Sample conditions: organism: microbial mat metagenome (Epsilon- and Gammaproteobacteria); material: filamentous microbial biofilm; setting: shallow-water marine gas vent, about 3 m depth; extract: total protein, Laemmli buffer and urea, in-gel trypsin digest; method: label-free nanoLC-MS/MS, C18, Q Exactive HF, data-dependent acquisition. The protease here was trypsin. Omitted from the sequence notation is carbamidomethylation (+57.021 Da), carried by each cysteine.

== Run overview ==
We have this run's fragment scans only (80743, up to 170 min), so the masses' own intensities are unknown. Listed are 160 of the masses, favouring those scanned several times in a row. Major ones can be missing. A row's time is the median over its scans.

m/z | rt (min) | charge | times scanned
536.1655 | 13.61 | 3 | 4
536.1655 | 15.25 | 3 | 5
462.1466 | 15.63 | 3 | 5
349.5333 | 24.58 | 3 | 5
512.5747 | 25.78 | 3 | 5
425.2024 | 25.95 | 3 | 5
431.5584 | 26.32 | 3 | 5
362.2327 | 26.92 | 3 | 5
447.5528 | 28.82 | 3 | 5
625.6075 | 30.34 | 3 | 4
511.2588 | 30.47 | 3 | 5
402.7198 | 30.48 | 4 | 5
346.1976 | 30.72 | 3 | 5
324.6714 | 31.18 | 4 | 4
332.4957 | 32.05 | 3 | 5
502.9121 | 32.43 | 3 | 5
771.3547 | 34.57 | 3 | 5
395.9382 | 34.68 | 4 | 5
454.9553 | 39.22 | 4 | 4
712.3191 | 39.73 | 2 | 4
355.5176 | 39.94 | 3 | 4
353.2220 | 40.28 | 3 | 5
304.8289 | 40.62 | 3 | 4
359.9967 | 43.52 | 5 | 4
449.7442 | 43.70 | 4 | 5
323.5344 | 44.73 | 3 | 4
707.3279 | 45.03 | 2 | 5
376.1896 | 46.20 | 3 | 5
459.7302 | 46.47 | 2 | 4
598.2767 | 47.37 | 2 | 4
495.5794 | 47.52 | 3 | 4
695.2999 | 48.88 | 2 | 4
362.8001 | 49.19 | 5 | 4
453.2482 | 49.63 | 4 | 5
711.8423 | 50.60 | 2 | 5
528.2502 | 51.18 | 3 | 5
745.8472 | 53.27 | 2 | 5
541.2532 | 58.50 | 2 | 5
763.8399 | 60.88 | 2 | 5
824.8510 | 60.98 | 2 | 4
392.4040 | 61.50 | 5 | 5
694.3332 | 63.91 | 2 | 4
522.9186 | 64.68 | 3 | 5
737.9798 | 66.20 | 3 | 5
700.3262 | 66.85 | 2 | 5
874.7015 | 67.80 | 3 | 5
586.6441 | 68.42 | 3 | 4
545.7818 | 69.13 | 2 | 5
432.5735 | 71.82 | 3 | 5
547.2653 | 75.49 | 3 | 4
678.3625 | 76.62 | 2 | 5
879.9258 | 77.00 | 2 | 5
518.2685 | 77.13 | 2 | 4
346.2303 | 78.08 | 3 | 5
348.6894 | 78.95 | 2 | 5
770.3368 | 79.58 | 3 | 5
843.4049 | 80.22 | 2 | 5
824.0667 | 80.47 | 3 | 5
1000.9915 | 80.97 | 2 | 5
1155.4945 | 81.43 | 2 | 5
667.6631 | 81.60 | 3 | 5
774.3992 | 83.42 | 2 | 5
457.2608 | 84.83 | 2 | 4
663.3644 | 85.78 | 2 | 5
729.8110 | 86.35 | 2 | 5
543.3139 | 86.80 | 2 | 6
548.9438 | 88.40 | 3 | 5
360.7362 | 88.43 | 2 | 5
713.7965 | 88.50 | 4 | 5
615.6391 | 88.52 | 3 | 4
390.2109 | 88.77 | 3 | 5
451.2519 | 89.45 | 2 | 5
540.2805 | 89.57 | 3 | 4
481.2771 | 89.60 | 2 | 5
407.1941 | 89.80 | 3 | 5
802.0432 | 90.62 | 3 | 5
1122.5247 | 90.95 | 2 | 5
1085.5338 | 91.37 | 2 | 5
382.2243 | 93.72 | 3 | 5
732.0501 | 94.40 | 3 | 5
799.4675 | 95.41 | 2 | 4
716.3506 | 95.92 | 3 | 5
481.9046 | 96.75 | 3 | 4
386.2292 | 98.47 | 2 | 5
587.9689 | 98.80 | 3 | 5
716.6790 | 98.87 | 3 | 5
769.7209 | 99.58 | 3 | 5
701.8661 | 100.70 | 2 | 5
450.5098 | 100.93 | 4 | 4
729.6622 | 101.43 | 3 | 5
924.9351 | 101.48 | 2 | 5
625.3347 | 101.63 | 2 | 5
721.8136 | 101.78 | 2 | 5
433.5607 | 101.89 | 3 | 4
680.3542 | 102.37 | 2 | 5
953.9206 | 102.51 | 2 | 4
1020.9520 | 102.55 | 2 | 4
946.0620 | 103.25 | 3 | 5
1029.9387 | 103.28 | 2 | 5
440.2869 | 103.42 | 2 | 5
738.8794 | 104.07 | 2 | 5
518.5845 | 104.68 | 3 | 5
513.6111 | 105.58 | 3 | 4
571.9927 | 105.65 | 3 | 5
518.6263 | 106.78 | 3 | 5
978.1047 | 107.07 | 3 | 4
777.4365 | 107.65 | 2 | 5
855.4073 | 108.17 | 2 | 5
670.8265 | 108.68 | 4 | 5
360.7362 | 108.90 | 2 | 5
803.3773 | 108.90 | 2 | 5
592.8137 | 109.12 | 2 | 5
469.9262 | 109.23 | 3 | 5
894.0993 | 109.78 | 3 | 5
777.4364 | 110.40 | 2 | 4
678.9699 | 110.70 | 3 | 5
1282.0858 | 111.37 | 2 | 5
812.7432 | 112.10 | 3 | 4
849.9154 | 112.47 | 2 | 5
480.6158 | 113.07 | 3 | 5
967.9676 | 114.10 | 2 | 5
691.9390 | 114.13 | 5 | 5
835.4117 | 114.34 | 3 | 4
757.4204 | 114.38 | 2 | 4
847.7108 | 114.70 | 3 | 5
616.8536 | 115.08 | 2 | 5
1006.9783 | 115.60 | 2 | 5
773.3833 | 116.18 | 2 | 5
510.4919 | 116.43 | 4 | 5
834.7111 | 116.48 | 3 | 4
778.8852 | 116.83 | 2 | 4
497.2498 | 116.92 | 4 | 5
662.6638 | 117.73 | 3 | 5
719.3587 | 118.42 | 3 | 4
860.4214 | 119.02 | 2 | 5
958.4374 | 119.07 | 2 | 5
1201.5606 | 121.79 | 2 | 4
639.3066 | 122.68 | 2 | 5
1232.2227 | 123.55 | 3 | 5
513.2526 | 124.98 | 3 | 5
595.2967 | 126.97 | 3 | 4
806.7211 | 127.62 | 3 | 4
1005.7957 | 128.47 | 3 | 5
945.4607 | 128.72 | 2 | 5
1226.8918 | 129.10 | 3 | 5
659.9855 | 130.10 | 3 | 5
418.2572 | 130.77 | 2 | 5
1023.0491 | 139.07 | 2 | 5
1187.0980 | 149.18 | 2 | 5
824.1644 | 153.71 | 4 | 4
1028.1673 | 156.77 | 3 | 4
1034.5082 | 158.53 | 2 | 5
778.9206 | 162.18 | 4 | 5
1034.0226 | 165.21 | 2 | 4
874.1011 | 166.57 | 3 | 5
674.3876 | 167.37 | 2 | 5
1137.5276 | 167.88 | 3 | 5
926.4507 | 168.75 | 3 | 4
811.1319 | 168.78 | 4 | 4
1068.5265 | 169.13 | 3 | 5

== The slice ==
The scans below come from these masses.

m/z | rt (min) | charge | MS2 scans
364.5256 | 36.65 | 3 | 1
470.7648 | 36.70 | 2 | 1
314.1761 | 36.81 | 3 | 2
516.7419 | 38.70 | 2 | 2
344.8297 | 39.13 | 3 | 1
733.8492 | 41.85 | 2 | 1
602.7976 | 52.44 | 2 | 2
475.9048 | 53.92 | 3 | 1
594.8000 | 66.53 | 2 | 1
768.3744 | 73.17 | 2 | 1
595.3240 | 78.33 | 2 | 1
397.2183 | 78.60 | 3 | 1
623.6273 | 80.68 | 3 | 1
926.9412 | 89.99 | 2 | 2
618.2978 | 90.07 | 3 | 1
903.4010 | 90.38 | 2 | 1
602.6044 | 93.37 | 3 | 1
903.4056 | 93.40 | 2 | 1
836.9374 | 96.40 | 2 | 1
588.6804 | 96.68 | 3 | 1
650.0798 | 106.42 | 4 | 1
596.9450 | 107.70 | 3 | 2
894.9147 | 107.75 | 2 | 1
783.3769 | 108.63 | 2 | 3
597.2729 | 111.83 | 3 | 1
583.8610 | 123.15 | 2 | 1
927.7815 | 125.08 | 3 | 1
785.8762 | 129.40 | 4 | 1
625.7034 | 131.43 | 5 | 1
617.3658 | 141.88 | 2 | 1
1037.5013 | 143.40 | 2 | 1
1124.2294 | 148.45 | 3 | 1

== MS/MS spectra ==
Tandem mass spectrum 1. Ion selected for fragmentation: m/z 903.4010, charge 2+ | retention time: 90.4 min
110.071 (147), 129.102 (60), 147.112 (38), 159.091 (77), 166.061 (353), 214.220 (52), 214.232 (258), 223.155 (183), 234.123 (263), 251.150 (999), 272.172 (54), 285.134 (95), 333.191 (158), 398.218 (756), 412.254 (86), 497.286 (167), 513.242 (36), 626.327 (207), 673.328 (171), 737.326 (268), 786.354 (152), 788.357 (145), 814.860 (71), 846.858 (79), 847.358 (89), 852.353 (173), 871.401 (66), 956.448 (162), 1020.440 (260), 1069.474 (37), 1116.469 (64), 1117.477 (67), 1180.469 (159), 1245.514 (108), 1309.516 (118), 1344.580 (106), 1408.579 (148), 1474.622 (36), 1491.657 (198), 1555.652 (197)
Annotated peaks:
immonium H: 110.07
y1-18: 129.10
y1: 147.11
immonium W: 159.09
a2: 223.16
b2: 251.15
int. HF: 285.13
y2: 333.19
b3: 398.22
b4: 497.29
int. HFVE: 513.24
b5: 626.33
y6-64: 673.33
y6: 737.33
b6: 786.35
y7-64: 788.36
y14-64^2: 814.86
y14^2: 846.86
y14^2 iso1: 847.36
y7: 852.35
parent-64^2: 871.40
y9-64: 956.45
y9: 1020.44
b9: 1069.47
y10-64: 1116.47
y10-64 iso1: 1117.48
y10: 1180.47
y11-64: 1245.51
y11: 1309.52
y12-64: 1344.58
y12: 1408.58
y13-64: 1491.66
y13: 1555.65
Best match: IHFVECPAN(+0.98)GAM(+15.99)EWK, probability 99%

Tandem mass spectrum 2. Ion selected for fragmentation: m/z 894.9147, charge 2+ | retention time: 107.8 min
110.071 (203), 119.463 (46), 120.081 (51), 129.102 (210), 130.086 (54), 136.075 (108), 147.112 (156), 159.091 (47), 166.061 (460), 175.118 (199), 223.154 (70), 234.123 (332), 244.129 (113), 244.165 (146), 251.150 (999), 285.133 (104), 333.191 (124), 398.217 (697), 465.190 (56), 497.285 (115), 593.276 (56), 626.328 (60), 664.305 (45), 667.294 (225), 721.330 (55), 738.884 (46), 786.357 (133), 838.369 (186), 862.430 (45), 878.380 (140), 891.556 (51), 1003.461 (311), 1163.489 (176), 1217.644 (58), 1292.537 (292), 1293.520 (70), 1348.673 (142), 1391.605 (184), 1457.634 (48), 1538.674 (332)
Compared with scan 1, the neutral mass is about 16.97 Da lighter. The peaks in common include scan 1's b2, b3, b4, b5, b6, y1 and y2. Moved by the same mass: scan 1's y9 to 1003.46, y10 to 1163.49, y11 to 1292.54, y12 to 1391.61, y13 to 1538.67.
Annotated peaks:
immonium H: 110.07
immonium F: 120.08
y1-18: 129.10
y1-17: 130.09
y1: 147.11
immonium W: 159.09
a2: 223.15
b2: 251.15
int. HF: 285.13
y2: 333.19
b3: 398.22
b4: 497.29
y4: 593.28
b5: 626.33
y5: 664.31
y6: 721.33
b6: 786.36
y14^2: 838.37
y9: 1003.46
y10: 1163.49
y11: 1292.54
y12: 1391.61
y13: 1538.67
Best match: IHFVECPANGAMEWK, probability 99%

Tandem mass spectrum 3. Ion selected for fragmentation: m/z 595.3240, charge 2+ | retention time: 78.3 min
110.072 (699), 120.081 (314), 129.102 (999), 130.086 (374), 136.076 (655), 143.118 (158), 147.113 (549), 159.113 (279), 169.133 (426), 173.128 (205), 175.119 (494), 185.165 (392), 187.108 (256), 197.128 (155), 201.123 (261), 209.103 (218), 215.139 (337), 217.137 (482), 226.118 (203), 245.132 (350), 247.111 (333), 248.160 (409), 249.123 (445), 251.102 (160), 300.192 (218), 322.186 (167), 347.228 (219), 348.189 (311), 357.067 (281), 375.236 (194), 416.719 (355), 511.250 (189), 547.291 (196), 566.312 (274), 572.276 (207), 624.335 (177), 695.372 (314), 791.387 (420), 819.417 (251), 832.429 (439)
Annotated peaks:
immonium H: 110.07
y1-18: 129.10
y1-17: 130.09
immonium Y: 136.08
y1: 147.11
a2: 217.14
b2: 245.13
int. IHA: 322.19
y3: 348.19
y7^2: 416.72
y4: 511.25
b5: 566.31
y5: 624.34
y6: 695.37
y7: 832.43
Best match: LMIHALYSNK, probability 99%

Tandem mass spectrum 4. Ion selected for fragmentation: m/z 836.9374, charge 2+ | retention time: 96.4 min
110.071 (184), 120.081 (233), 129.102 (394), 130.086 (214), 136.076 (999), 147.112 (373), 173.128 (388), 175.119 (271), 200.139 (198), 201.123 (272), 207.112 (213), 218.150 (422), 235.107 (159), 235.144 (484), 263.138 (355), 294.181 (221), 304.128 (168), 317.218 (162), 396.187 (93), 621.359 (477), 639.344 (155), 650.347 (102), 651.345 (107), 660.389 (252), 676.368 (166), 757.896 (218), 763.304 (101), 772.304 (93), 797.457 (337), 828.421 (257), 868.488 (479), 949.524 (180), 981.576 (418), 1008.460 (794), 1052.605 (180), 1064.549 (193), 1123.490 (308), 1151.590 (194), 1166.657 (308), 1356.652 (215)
Annotated peaks:
immonium H: 110.07
y1-18: 129.10
y1-17: 130.09
immonium Y: 136.08
y1: 147.11
y2-18: 200.14
y2-17: 201.12
y2: 218.15
b3-18: 304.13
y3: 317.22
y12-17^2: 639.34
y6: 660.39
y13^2: 676.37
y14^2: 757.90
y7: 797.46
parent-17^2: 828.42
y8: 868.49
y9: 981.58
y10: 1052.61
y11: 1166.66
b13: 1356.65
Best match: ASYGQNALAHTLEVAK, probability 99%

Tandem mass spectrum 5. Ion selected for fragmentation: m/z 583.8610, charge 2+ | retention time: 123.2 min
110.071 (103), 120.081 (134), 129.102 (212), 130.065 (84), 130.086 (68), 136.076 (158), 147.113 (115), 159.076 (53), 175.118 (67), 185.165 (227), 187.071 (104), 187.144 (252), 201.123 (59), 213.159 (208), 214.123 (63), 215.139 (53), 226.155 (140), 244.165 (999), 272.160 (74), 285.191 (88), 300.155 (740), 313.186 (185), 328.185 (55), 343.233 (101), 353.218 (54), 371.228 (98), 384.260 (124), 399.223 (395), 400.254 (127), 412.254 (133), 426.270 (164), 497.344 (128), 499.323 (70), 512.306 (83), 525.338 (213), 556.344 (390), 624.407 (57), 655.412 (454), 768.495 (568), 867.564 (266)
Annotated peaks:
y1-18: 129.10
y1-17: 130.09
y1: 147.11
a2: 159.08
int. IV-28: 185.17
b2: 187.07
int. IV: 213.16
y2-18: 226.16
y2: 244.17
a3: 272.16
b3: 300.16
int. VGVG: 313.19
int. DIV: 328.19
y3: 343.23
int. VGVP: 353.22
a4: 371.23
b4: 399.22
y4: 400.25
y5: 499.32
b5: 512.31
y6: 556.34
y7: 655.41
y8: 768.50
y9: 867.56
Best match: ADIVIVGVGVPK, probability 99%

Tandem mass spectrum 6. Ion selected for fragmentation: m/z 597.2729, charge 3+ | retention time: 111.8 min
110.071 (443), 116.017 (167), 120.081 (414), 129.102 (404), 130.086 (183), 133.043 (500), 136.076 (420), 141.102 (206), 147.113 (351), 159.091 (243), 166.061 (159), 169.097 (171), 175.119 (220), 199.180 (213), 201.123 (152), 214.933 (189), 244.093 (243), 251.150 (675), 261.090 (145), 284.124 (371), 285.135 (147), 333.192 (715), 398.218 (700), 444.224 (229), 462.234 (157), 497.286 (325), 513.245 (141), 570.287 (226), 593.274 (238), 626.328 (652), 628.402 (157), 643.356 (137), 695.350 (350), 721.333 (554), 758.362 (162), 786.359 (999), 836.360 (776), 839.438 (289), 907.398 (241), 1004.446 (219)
Compared with scan 2, this peptide measures about 0.98 Da heavier. Shared peaks include scan 2's b3, b4, b5, b6, y1, y2, y4 and y6. Shifted by that mass: that scan's y9 to 1004.45.
Annotated peaks:
immonium H: 110.07
immonium F: 120.08
y1-18: 129.10
y1-17: 130.09
immonium C(cam): 133.04
int. PA-28: 141.10
y1: 147.11
immonium W: 159.09
int. PA: 169.10
int. AN(+0.98)G: 244.09
b2: 251.15
int. ME: 261.09
int. PAN(+0.98): 284.12
int. HF: 285.14
y2: 333.19
b3: 398.22
y3-18: 444.22
y3: 462.23
b4: 497.29
int. HFVE: 513.25
y4: 593.27
b5: 626.33
y6: 721.33
a6: 758.36
b6: 786.36
y7: 836.36
y8: 907.40
y9: 1004.45
Best match: IHFVECPAN(+0.98)GAMEWK, probability 99%

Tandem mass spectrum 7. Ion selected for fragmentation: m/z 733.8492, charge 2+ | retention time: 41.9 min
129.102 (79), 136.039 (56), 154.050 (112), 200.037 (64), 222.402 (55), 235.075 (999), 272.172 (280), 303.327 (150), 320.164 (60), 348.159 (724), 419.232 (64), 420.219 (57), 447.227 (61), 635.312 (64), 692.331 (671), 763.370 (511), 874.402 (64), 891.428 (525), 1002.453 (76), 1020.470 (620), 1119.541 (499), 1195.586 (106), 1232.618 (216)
Annotated peaks:
b2: 235.08
a3: 320.16
b3: 348.16
a4: 419.23
y4: 420.22
b4: 447.23
y7: 635.31
y8: 692.33
y9: 763.37
y10-17: 874.40
y10: 891.43
y11-18: 1002.45
y11: 1020.47
y12: 1119.54
y13: 1232.62
Best match: SM(+15.99)IVEQAGGASSTGR, probability 99%

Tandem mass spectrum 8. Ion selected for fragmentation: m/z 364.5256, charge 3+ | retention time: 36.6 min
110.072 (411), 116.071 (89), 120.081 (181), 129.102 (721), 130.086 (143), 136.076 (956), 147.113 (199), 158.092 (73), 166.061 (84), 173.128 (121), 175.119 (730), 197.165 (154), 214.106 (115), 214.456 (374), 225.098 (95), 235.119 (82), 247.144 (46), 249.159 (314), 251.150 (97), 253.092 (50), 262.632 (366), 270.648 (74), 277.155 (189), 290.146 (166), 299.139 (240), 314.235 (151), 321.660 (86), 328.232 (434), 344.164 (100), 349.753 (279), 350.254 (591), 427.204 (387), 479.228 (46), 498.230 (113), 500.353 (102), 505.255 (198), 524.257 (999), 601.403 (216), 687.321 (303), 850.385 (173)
Annotated peaks:
immonium H: 110.07
immonium Y: 136.08
y1-17: 158.09
y1: 175.12
y3^2: 214.11
int. HD-28: 225.10
int. PH: 235.12
int. IY-28: 249.16
int. HD: 253.09
y4^2: 262.63
int. IY: 277.16
y2: 290.15
y5^2: 344.16
y3: 427.20
y4: 524.26
y5: 687.32
y6: 850.39
Best match: KIYYPHDR, probability 99%

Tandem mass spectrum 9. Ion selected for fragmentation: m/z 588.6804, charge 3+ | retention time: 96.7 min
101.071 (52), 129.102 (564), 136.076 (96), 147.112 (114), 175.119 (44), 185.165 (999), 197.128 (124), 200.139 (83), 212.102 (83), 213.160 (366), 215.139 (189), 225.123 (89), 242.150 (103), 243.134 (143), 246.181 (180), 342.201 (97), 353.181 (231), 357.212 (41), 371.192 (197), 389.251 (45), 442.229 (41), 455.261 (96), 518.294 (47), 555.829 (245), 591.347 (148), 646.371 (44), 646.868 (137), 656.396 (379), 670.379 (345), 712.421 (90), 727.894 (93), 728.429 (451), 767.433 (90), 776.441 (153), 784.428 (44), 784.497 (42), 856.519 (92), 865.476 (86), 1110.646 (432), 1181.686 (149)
Annotated peaks: no assignments
Best match: no reliable match

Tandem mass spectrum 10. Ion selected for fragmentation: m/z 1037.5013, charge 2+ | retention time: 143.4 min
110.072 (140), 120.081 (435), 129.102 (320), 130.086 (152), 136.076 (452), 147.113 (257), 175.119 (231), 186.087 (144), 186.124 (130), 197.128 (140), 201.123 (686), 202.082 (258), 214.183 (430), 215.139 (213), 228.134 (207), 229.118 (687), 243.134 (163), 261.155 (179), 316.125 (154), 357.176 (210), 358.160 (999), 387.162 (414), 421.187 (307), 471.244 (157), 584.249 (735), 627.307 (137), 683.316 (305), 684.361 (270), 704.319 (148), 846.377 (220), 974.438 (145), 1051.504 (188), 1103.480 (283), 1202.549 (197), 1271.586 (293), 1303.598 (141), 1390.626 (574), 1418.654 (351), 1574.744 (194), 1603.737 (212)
Annotated peaks:
y1-18: 129.10
y1-17: 130.09
immonium Y: 136.08
y1: 147.11
a2: 201.12
int. IN: 228.13
b2: 229.12
y2: 261.16
int. VEQ: 357.18
y3: 421.19
y4: 584.25
y5: 683.32
y6: 846.38
y7: 974.44
y8: 1103.48
y9: 1202.55
y10: 1303.60
Best match: DININVTTVEQYVYCNK isolated at M+1, probability 95%

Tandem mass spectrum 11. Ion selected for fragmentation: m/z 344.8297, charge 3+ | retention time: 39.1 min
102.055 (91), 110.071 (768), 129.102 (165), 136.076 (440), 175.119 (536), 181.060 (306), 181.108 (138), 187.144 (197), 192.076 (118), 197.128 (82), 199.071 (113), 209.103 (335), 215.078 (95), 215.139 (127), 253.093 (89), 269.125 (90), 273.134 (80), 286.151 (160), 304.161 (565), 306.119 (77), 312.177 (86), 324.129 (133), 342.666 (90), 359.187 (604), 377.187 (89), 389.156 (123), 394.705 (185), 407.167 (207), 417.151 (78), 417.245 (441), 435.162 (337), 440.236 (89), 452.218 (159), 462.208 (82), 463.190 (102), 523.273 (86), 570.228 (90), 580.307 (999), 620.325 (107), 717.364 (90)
Annotated peaks:
a1: 102.06
immonium H: 110.07
immonium Y: 136.08
y1: 175.12
int. AH-28: 181.11
int. AH: 209.10
y2-18: 286.15
y2: 304.16
int. DAH: 324.13
y5^2: 359.19
y6^2: 394.71
y3: 417.25
b4-18: 435.16
y7^2: 452.22
y4: 580.31
y5: 717.36
Best match: EDAHYLER, probability 99%

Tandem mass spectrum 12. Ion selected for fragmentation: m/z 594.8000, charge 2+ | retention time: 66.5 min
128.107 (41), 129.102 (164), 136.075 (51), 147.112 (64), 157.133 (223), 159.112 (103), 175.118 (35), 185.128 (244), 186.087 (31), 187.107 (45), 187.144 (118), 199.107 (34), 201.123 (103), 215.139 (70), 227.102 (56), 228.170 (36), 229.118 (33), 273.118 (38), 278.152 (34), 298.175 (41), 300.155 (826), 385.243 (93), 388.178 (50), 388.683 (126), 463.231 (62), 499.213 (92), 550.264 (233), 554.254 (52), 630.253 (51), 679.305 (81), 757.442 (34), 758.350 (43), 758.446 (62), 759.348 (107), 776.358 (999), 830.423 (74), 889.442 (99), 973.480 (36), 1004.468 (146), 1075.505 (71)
Annotated peaks:
y1-18: 129.10
y1: 147.11
a2: 157.13
b2: 185.13
int. GQ: 186.09
int. PE-28: 199.11
int. DL-28: 201.12
int. PE: 227.10
int. DL: 229.12
int. SGQ: 273.12
y2: 278.15
b3: 300.16
y7^2: 388.68
y4: 463.23
int. PESGQ: 499.21
y5: 550.26
int. PESGQM: 630.25
y6: 679.31
y7-18: 758.35
y7: 776.36
y8: 889.44
y9: 1004.47
y10: 1075.51
Best match: LADLPESGQMK, probability 99%

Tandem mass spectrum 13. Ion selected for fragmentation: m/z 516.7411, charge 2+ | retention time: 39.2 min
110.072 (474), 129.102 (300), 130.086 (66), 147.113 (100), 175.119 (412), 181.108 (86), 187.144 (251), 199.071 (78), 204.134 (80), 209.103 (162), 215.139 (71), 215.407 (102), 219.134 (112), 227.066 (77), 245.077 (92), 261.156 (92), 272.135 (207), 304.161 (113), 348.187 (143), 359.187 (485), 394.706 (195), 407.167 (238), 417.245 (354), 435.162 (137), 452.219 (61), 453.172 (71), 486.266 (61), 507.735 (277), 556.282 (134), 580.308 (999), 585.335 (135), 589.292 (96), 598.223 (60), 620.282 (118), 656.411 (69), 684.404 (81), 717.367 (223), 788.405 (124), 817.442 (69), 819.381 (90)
Same neutral mass as scan 11, in a different charge state and at about the same time. Shared peaks include scan 11's y1, y2, y3, y4, y5, y5^2, y6^2 and y7^2.
Annotated peaks:
immonium H: 110.07
y1: 175.12
int. AH-28: 181.11
int. AH: 209.10
b2-18: 227.07
b2: 245.08
y2: 304.16
y5^2: 359.19
y6^2: 394.71
y3: 417.25
b4-18: 435.16
y7^2: 452.22
b4: 453.17
parent-18^2: 507.74
y4: 580.31
b5-18: 598.22
y5: 717.37
y6: 788.41
Best match: EDAHYLER, probability 99%

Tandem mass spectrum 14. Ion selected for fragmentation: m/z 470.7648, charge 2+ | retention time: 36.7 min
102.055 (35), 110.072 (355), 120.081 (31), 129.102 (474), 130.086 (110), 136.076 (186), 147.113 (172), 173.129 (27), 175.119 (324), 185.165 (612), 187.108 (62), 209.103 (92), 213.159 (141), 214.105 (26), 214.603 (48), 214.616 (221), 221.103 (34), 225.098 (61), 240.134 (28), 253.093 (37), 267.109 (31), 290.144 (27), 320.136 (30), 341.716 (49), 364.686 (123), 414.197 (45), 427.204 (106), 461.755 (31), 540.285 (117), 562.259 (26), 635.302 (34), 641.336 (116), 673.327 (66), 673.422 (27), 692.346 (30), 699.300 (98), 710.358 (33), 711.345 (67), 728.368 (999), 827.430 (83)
Annotated peaks:
immonium H: 110.07
y1: 175.12
a2: 185.17
int. VS: 187.11
b2: 213.16
int. HD-28: 225.10
int. HD: 253.09
y2: 290.14
y6^2: 364.69
y3: 427.20
parent-18^2: 461.76
y4: 540.29
y5: 641.34
y6-18: 710.36
y6-17: 711.35
y6: 728.37
y7: 827.43
Best match: LVSTIHDR, probability 99%

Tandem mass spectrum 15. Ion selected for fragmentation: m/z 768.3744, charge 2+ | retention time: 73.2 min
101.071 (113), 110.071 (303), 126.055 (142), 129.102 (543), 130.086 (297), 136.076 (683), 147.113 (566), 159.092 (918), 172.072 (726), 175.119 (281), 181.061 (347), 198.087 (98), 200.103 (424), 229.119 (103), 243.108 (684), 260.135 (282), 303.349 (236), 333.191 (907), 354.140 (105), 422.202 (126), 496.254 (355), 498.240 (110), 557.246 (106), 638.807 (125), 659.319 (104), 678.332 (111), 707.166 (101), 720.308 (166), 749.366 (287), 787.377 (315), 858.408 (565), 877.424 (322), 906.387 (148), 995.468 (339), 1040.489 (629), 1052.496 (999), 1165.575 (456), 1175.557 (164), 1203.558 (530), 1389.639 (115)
Annotated peaks:
immonium Q: 101.07
immonium H: 110.07
y1-18: 129.10
y1-17: 130.09
immonium Y: 136.08
y1: 147.11
immonium W: 159.09
b2: 172.07
int. AQ: 200.10
b3: 243.11
y2: 333.19
b4-17: 354.14
y3: 496.25
y8^2: 498.24
y11-17^2: 638.81
y4: 659.32
b7: 678.33
b8: 749.37
y6: 787.38
y7: 858.41
b10: 877.42
y8: 995.47
b11: 1040.49
y9: 1052.50
y10: 1165.58
a12: 1175.56
b12: 1203.56
b13: 1389.64
Best match: GNAQLGHAGAYYWK, probability 99%

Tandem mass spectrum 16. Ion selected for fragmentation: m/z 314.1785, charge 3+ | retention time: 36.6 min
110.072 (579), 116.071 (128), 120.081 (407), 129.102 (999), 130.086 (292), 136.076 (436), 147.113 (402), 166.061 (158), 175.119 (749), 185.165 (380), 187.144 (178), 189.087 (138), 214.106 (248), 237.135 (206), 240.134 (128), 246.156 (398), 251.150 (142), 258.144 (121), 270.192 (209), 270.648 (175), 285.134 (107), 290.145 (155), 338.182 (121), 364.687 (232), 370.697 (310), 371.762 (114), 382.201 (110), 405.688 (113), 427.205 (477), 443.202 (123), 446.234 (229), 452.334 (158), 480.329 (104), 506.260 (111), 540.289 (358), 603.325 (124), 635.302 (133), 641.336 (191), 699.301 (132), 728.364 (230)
The same neutral mass as scan 14, at another charge and at about the same time. The peaks in common include that scan's y1, y2, y3, y4, y5, y6 and y6^2.
Annotated peaks:
immonium H: 110.07
y1: 175.12
a2: 185.17
y3^2: 214.11
y4^2: 270.65
y2: 290.15
y6^2: 364.69
y3: 427.21
y4: 540.29
y5: 641.34
y6: 728.36
Best match: LVSTIHDR, probability 99%

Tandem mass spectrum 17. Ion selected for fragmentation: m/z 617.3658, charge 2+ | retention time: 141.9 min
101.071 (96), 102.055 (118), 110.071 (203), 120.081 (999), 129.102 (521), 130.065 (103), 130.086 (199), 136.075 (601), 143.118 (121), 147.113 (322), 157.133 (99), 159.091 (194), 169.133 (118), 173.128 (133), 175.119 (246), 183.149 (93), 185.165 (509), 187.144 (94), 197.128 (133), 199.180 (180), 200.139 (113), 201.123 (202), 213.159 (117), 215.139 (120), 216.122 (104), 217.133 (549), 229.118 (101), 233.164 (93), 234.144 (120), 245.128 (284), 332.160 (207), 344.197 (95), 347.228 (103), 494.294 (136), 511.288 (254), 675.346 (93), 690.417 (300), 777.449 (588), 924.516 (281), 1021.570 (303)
Annotated peaks:
immonium F: 120.08
y1-18: 129.10
y1-17: 130.09
y1: 147.11
int. PV-28: 169.13
int. LS-28: 173.13
a2: 185.17
int. PV: 197.13
int. LS: 201.12
b2: 213.16
int. PF-28: 217.13
y2: 234.14
int. PF: 245.13
int. PFS: 332.16
int. PVF: 344.20
y3: 347.23
y4: 494.29
y9^2: 511.29
int. PFSPVF: 675.35
y6: 690.42
y7: 777.45
y8: 924.52
y9: 1021.57
Best match: VIPFSPVFLSK, probability 99%

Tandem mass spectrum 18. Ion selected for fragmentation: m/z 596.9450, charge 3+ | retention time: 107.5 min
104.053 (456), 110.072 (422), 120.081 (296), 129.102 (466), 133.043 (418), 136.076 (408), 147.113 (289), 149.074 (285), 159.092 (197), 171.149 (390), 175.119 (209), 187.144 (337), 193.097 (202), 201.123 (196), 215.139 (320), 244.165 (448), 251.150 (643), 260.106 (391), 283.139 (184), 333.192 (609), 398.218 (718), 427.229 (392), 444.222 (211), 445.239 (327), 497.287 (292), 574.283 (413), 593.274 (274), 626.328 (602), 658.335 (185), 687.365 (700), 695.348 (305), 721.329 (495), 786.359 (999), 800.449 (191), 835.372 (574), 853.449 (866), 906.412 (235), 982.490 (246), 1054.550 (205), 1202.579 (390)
The same neutral mass as scan 2, in a different charge state and at about the same time. The peaks in common include that scan's b3, b4, b5, b6, y1, y2, y4 and y6.
Annotated peaks:
immonium M: 104.05
immonium H: 110.07
immonium F: 120.08
y1-18: 129.10
immonium C(cam): 133.04
y1: 147.11
immonium W: 159.09
b2: 251.15
int. GAM: 260.11
int. PAN: 283.14
y2: 333.19
b3: 398.22
y3-18: 444.22
b4: 497.29
y4: 593.27
b5: 626.33
y6: 721.33
b6: 786.36
y7: 835.37
y8: 906.41
Best match: IHFVECPANGAMEWK, probability 99%

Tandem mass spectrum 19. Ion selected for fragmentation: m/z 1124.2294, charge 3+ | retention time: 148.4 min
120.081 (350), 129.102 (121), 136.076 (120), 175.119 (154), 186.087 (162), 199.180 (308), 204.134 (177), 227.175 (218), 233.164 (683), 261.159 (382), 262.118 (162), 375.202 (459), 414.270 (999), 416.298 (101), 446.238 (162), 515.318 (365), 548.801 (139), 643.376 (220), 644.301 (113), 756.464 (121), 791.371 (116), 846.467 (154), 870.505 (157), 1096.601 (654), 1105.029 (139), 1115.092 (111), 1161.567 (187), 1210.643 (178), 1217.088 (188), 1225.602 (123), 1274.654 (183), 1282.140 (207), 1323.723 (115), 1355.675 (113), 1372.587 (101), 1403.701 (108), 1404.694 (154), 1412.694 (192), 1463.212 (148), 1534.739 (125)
Annotated peaks:
immonium F: 120.08
y1-18: 129.10
int. NA: 186.09
y2: 204.13
a2: 233.16
b2: 261.16
int. FN: 262.12
b3: 375.20
y4: 414.27
b4: 446.24
y5: 515.32
y10^2: 548.80
y6: 643.38
b6-17: 644.30
y7: 756.46
b7-17: 791.37
y8: 870.51
y10: 1096.60
y19^2: 1105.03
y20^2: 1161.57
y11: 1210.64
y21-17^2: 1217.09
y21^2: 1225.60
y22^2: 1282.14
y12: 1323.72
y23^2: 1355.68
y24-18^2: 1403.70
y24^2: 1412.69
y25^2: 1463.21
Best match: LFNATNFLQLNQEHFDDLNPENIQTPLGK, probability 99%

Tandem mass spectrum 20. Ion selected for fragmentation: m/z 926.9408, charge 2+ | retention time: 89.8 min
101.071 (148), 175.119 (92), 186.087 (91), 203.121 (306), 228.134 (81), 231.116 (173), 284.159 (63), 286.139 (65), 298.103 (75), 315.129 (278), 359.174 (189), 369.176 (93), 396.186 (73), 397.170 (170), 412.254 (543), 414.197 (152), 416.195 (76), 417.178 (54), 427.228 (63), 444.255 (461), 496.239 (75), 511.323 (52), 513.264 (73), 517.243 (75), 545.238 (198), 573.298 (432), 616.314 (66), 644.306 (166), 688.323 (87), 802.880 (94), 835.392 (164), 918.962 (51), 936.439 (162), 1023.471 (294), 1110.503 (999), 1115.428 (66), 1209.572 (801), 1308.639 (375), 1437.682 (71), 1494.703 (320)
Annotated peaks:
immonium Q: 101.07
y1: 175.12
int. QG: 186.09
a2: 203.12
int. VQ: 228.13
b2: 231.12
int. GEV: 286.14
int. QGE: 315.13
b3: 359.17
int. VQGE: 414.20
b4: 416.20
y4-17: 427.23
y4: 444.26
a5: 517.24
b5: 545.24
y5: 573.30
a6: 616.31
b6: 644.31
y6: 688.32
y15-18^2: 802.88
y7: 835.39
y8: 936.44
y9: 1023.47
y10: 1110.50
y11: 1209.57
y12: 1308.64
y13: 1437.68
y14: 1494.70
Best match: MVQGEVVSSTFDEPATR, probability 99%

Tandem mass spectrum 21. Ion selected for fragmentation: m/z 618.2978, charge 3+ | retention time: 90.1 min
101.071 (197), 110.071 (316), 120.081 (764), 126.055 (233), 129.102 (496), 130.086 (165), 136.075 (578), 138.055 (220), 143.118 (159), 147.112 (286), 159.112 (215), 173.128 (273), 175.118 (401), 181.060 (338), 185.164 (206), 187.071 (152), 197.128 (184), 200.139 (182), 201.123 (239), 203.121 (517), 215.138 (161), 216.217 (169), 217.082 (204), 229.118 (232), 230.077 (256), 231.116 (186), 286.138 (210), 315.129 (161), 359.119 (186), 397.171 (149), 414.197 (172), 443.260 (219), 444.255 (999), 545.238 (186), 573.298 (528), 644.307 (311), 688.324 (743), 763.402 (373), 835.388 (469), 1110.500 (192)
Same neutral mass as scan 20, in a different charge state and at about the same time. Recurring here: that scan's b5, b6, y1, y4, y5, y6, y7 and y10.
Annotated peaks:
immonium Q: 101.07
immonium F: 120.08
y1: 175.12
int. GE: 187.07
int. EV-28: 201.12
a2: 203.12
int. EV: 229.12
b2: 231.12
int. GEV: 286.14
int. QGE: 315.13
int. VQGE: 414.20
y4: 444.26
b5: 545.24
y5: 573.30
b6: 644.31
y6: 688.32
y7: 835.39
y10: 1110.50
Best match: MVQGEVVSSTFDEPATR, probability 99%

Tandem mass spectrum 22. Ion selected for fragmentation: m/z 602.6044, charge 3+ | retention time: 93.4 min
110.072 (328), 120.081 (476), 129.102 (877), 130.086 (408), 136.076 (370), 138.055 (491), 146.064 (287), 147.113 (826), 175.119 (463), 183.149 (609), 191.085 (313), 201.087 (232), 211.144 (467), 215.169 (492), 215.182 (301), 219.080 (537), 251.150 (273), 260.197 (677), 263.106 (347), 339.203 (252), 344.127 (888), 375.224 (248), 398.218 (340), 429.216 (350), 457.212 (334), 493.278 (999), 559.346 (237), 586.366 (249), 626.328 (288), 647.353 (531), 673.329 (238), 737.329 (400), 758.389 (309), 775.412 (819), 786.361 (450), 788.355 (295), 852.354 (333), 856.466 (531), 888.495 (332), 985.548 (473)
The same neutral mass as scan 1, in a different charge state, but 3 min later. Recurring here: that scan's b2, b3, b5, b6, y1, y6 and y7.
Annotated peaks:
immonium H: 110.07
immonium F: 120.08
y1-18: 129.10
y1-17: 130.09
y1: 147.11
b2: 251.15
b3: 398.22
b5: 626.33
y6-64: 673.33
y6: 737.33
b6: 786.36
y7-64: 788.36
y7: 852.35
Best match: IHFVECPAN(+0.98)GAM(+15.99)EWK, probability 95%; or IHFVECPAN(+0.98)GAMEW(+15.99)K, probability 5%

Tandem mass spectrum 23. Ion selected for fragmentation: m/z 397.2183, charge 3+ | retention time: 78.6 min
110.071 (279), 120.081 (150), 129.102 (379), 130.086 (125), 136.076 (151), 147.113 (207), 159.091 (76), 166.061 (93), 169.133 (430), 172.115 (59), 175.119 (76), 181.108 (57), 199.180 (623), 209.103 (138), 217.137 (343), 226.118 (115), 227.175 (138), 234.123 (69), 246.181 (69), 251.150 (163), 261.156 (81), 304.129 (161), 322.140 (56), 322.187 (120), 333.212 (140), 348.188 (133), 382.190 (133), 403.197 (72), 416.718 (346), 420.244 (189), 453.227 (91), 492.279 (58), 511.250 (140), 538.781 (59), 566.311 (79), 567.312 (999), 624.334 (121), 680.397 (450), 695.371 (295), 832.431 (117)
The same neutral mass as scan 3, at another charge and at about the same time. Shared peaks include that scan's b5, y1, y3, y4, y5, y6, y7 and y7^2.
Annotated peaks:
immonium H: 110.07
y1-18: 129.10
y1-17: 130.09
immonium Y: 136.08
y1: 147.11
a2: 217.14
y2: 261.16
int. IHA: 322.19
y3: 348.19
int. MIH: 382.19
y7^2: 416.72
int. MIHA: 453.23
y4: 511.25
y9^2: 538.78
b5: 566.31
y5: 624.33
y6: 695.37
y7: 832.43
Best match: LMIHALYSNK, probability 99%

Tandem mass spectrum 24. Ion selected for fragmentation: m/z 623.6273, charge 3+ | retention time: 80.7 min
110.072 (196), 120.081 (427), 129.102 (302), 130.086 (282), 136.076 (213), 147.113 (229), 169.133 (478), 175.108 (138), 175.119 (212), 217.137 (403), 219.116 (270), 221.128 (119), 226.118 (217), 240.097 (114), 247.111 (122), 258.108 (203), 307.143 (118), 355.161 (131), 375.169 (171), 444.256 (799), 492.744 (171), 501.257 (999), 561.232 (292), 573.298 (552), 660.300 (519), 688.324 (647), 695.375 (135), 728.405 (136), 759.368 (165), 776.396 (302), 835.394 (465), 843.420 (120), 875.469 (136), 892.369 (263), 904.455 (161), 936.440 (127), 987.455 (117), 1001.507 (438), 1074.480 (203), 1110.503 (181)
Compared with scan 21, the neutral mass is about 15.99 Da heavier. Recurring here: that scan's y1, y4, y5, y6, y7 and y10. Moved by the same mass: scan 21's b2 to 247.11, b5 to 561.23, b6 to 660.30.
Annotated peaks:
immonium F: 120.08
y1: 175.12
a2: 219.12
b2: 247.11
b3: 375.17
y4: 444.26
b5: 561.23
y5: 573.30
b6: 660.30
y6: 688.32
b7-64: 695.38
b7: 759.37
y7: 835.39
y8: 936.44
y10: 1110.50
Best match: M(+15.99)VQGEVVSSTFDEPATR, probability 99%

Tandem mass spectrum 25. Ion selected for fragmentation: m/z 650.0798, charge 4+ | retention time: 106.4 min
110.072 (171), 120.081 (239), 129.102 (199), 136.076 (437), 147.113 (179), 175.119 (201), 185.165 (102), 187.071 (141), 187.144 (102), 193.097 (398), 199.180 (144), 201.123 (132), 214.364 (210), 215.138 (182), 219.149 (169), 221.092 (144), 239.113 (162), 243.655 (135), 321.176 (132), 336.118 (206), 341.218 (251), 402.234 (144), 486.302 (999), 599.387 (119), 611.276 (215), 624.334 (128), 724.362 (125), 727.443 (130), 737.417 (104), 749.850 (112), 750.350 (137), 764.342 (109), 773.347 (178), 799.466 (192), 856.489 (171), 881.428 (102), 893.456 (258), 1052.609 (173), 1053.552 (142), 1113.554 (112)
Annotated peaks:
immonium H: 110.07
y1: 175.12
b4^2: 221.09
b2: 239.11
y4^2: 243.66
int. IGLG: 341.22
y4: 486.30
y5: 599.39
b6: 611.28
b7: 724.36
y6: 727.44
b15-18^2: 764.34
b15^2: 773.35
y7: 856.49
y9: 1052.61
Best match: THDSIGLGEDGPTHQPVEQIPTLR, probability 90%

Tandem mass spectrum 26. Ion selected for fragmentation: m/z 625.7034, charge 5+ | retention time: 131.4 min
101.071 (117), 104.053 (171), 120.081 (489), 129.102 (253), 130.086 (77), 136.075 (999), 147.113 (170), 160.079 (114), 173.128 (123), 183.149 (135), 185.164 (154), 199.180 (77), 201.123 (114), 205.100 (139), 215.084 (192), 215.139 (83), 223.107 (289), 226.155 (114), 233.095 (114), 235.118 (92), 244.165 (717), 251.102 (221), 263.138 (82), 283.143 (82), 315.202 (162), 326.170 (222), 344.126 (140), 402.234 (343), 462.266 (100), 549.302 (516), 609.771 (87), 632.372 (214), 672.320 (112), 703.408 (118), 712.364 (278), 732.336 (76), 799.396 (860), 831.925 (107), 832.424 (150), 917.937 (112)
Annotated peaks: no assignments
Best match: unknown

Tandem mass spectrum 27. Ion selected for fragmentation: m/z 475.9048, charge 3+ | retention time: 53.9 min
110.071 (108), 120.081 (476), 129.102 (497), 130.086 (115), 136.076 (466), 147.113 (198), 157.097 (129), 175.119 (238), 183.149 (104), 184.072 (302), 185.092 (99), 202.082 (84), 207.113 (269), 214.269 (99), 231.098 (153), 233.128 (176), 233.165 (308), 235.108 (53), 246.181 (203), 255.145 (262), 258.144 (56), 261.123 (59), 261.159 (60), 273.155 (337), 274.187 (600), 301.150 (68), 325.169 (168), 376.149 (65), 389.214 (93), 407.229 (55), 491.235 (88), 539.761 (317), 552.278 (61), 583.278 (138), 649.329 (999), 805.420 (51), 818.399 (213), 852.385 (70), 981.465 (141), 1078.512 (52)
Annotated peaks:
immonium F: 120.08
y1-18: 129.10
y1-17: 130.09
immonium Y: 136.08
y1: 147.11
a2: 233.17
y2-17: 258.14
b2: 261.16
y3: 389.21
y8^2: 491.24
y9^2: 539.76
y10^2: 583.28
y7: 818.40
y8: 981.47
y9: 1078.51
Best match: LFSPYGEKDNQK, probability 99%

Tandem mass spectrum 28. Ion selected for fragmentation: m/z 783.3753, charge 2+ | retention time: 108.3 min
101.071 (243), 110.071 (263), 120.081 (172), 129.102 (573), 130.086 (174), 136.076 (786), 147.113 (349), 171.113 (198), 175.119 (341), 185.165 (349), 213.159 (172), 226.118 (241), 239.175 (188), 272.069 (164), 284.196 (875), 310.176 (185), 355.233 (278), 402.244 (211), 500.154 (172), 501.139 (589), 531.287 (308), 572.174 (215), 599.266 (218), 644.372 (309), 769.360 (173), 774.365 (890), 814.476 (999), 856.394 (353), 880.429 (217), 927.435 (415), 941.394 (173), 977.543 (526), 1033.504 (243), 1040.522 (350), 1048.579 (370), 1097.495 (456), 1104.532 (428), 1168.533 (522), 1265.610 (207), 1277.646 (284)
Annotated peaks:
a1: 101.07
immonium Y: 136.08
int. GL: 171.11
y1: 175.12
b2-17: 272.07
int. GLI: 284.20
y3: 402.24
b4-18: 500.15
b4-17: 501.14
y4: 531.29
b5-17: 572.17
y5: 644.37
parent-18^2: 774.37
y7: 814.48
y8: 977.54
y9: 1048.58
y11: 1277.65
Best match: QCNDAYGLIEINR, probability 99%

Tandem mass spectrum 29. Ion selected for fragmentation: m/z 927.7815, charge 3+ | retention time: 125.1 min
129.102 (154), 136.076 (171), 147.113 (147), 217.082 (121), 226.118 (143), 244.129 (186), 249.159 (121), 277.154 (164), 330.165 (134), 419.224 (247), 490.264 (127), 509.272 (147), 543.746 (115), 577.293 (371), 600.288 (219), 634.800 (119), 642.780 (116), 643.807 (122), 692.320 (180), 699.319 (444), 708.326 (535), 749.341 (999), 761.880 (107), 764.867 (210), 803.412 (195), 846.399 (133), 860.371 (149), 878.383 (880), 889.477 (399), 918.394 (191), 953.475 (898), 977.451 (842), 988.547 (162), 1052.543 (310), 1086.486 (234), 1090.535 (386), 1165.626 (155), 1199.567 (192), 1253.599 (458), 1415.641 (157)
Annotated peaks:
y1-18: 129.10
immonium Y: 136.08
y1: 147.11
int. SE: 217.08
int. KD: 244.13
int. IY-28: 249.16
int. IY: 277.15
int. LSE: 330.17
y5: 419.22
y6: 490.26
b10^2: 543.75
y7: 577.29
b11^2: 600.29
b12-18^2: 634.80
b12^2: 643.81
y8: 692.32
b13-18^2: 699.32
b13^2: 708.33
y9: 749.34
b14^2: 764.87
b15^2: 846.40
y10-18: 860.37
y10: 878.38
b8: 918.39
y11: 977.45
b10: 1086.49
y12: 1090.54
b11: 1199.57
y13: 1253.60
b13: 1415.64
Best match: LADCQSKDPALSEIYLVEGDSAGGSAK, probability 99%

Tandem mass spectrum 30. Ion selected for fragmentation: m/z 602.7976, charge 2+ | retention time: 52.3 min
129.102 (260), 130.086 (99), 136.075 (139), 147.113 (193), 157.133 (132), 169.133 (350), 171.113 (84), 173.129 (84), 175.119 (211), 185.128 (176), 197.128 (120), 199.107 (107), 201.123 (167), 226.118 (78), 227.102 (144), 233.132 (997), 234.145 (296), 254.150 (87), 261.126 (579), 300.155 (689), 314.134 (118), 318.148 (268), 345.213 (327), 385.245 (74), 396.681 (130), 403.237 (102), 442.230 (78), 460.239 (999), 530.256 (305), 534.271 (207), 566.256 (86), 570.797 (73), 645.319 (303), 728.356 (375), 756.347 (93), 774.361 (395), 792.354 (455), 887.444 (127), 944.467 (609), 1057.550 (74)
Against scan 12, the neutral mass is about 16.00 Da heavier. Shared peaks include that scan's b2, b3 and y1. Shifted by that mass, divided by the ion's charge: that scan's y5 to 566.26, y7 to 792.35, y7^2 to 396.68.
Annotated peaks:
y1-18: 129.10
y1-17: 130.09
y1: 147.11
a2: 157.13
b2: 185.13
b3: 300.16
int. PES: 314.13
y7^2: 396.68
y5: 566.26
parent-64^2: 570.80
y7-64: 728.36
y7: 792.35
Best match: LADLPESGQM(+15.99)K, probability 99%

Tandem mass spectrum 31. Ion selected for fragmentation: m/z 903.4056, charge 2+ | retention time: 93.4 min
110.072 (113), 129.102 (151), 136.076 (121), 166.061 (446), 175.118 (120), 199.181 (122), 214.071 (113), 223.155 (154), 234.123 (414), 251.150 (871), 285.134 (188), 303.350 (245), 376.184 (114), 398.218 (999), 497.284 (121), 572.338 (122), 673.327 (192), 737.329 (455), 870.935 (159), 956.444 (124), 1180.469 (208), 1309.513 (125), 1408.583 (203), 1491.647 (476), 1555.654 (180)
Same neutral mass as scan 22, in a different charge state and at about the same time. The peaks in common include that scan's b2, b3 and y6.
Annotated peaks:
immonium H: 110.07
y1-18: 129.10
a2: 223.16
b2: 251.15
int. HF: 285.13
int. FVE: 376.18
b3: 398.22
b4: 497.28
y6-64: 673.33
y6: 737.33
y9-64: 956.44
y10: 1180.47
y11: 1309.51
y12: 1408.58
y13-64: 1491.65
y13: 1555.65
Best match: IHFVECPAN(+0.98)GAM(+15.99)EWK, probability 80%; or IHFVECPAN(+0.98)GAMEW(+15.99)K, probability 5%

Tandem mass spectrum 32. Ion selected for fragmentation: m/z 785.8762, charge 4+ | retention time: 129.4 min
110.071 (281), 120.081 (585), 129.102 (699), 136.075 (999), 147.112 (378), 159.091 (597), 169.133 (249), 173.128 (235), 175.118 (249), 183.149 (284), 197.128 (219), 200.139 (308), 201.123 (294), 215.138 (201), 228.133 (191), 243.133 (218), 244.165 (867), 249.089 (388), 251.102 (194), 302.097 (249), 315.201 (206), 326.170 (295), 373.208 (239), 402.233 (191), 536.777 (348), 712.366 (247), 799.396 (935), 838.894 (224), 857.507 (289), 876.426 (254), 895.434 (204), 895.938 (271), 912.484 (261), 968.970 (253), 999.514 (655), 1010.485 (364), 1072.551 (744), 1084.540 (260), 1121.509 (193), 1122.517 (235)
Annotated peaks:
immonium H: 110.07
immonium F: 120.08
y1-18: 129.10
immonium Y: 136.08
y1: 147.11
immonium W: 159.09
int. SI-28: 173.13
int. SI: 201.12
int. ID(+14.02)-28: 215.14
int. ID(+14.02): 243.13
y2: 244.17
int. SY: 251.10
y3: 315.20
y4: 402.23
y6: 712.37
y7: 799.40
y8: 912.48
y9: 999.51
Best match: M(+15.99)SEPHWAHLDYKPID(+14.02)YQSISYFSAPK, probability 10%; or M(+15.99)SEPHWAHLD(+14.02)YKPIDYQSISYFSAPK, probability 10%; or M(+15.99)SE(+14.02)PHWAHLDYKPIDYQSISYFSAPK, probability 5%

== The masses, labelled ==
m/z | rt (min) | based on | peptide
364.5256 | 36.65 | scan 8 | KIYYPHDR
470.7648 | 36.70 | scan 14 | LVSTIHDR
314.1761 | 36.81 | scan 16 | LVSTIHDR
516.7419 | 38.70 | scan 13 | EDAHYLER
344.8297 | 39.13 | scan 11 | EDAHYLER
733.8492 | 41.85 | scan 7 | SM(+15.99)IVEQAGGASSTGR
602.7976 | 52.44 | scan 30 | LADLPESGQM(+15.99)K
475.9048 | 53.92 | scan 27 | LFSPYGEKDNQK
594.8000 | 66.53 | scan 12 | LADLPESGQMK
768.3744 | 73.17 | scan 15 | GNAQLGHAGAYYWK
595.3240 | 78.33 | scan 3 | LMIHALYSNK
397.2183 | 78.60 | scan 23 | LMIHALYSNK
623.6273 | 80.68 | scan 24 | M(+15.99)VQGEVVSSTFDEPATR
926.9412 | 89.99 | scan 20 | MVQGEVVSSTFDEPATR
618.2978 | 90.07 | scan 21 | MVQGEVVSSTFDEPATR
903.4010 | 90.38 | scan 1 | IHFVECPAN(+0.98)GAM(+15.99)EWK
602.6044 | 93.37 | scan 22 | IHFVECPAN(+0.98)GAM(+15.99)EWK (site uncertain)
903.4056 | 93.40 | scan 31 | IHFVECPAN(+0.98)GAM(+15.99)EWK (site uncertain)
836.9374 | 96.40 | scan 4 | ASYGQNALAHTLEVAK
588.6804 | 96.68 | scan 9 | no label
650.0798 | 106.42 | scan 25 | THDSIGLGEDGPTHQPVEQIPTLR
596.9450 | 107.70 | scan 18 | IHFVECPANGAMEWK
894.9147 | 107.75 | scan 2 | IHFVECPANGAMEWK
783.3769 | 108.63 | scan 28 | QCNDAYGLIEINR
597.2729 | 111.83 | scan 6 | IHFVECPAN(+0.98)GAMEWK
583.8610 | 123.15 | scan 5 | ADIVIVGVGVPK
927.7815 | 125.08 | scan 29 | LADCQSKDPALSEIYLVEGDSAGGSAK
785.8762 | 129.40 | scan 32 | M(+15.99)SEPHWAHLDYKPID(+14.02)YQSISYFSAPK (only a guess)
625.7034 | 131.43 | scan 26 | no label
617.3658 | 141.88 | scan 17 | VIPFSPVFLSK
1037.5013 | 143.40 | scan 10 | DININVTTVEQYVYCNK isolated at M+1
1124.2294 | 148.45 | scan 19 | LFNATNFLQLNQEHFDDLNPENIQTPLGK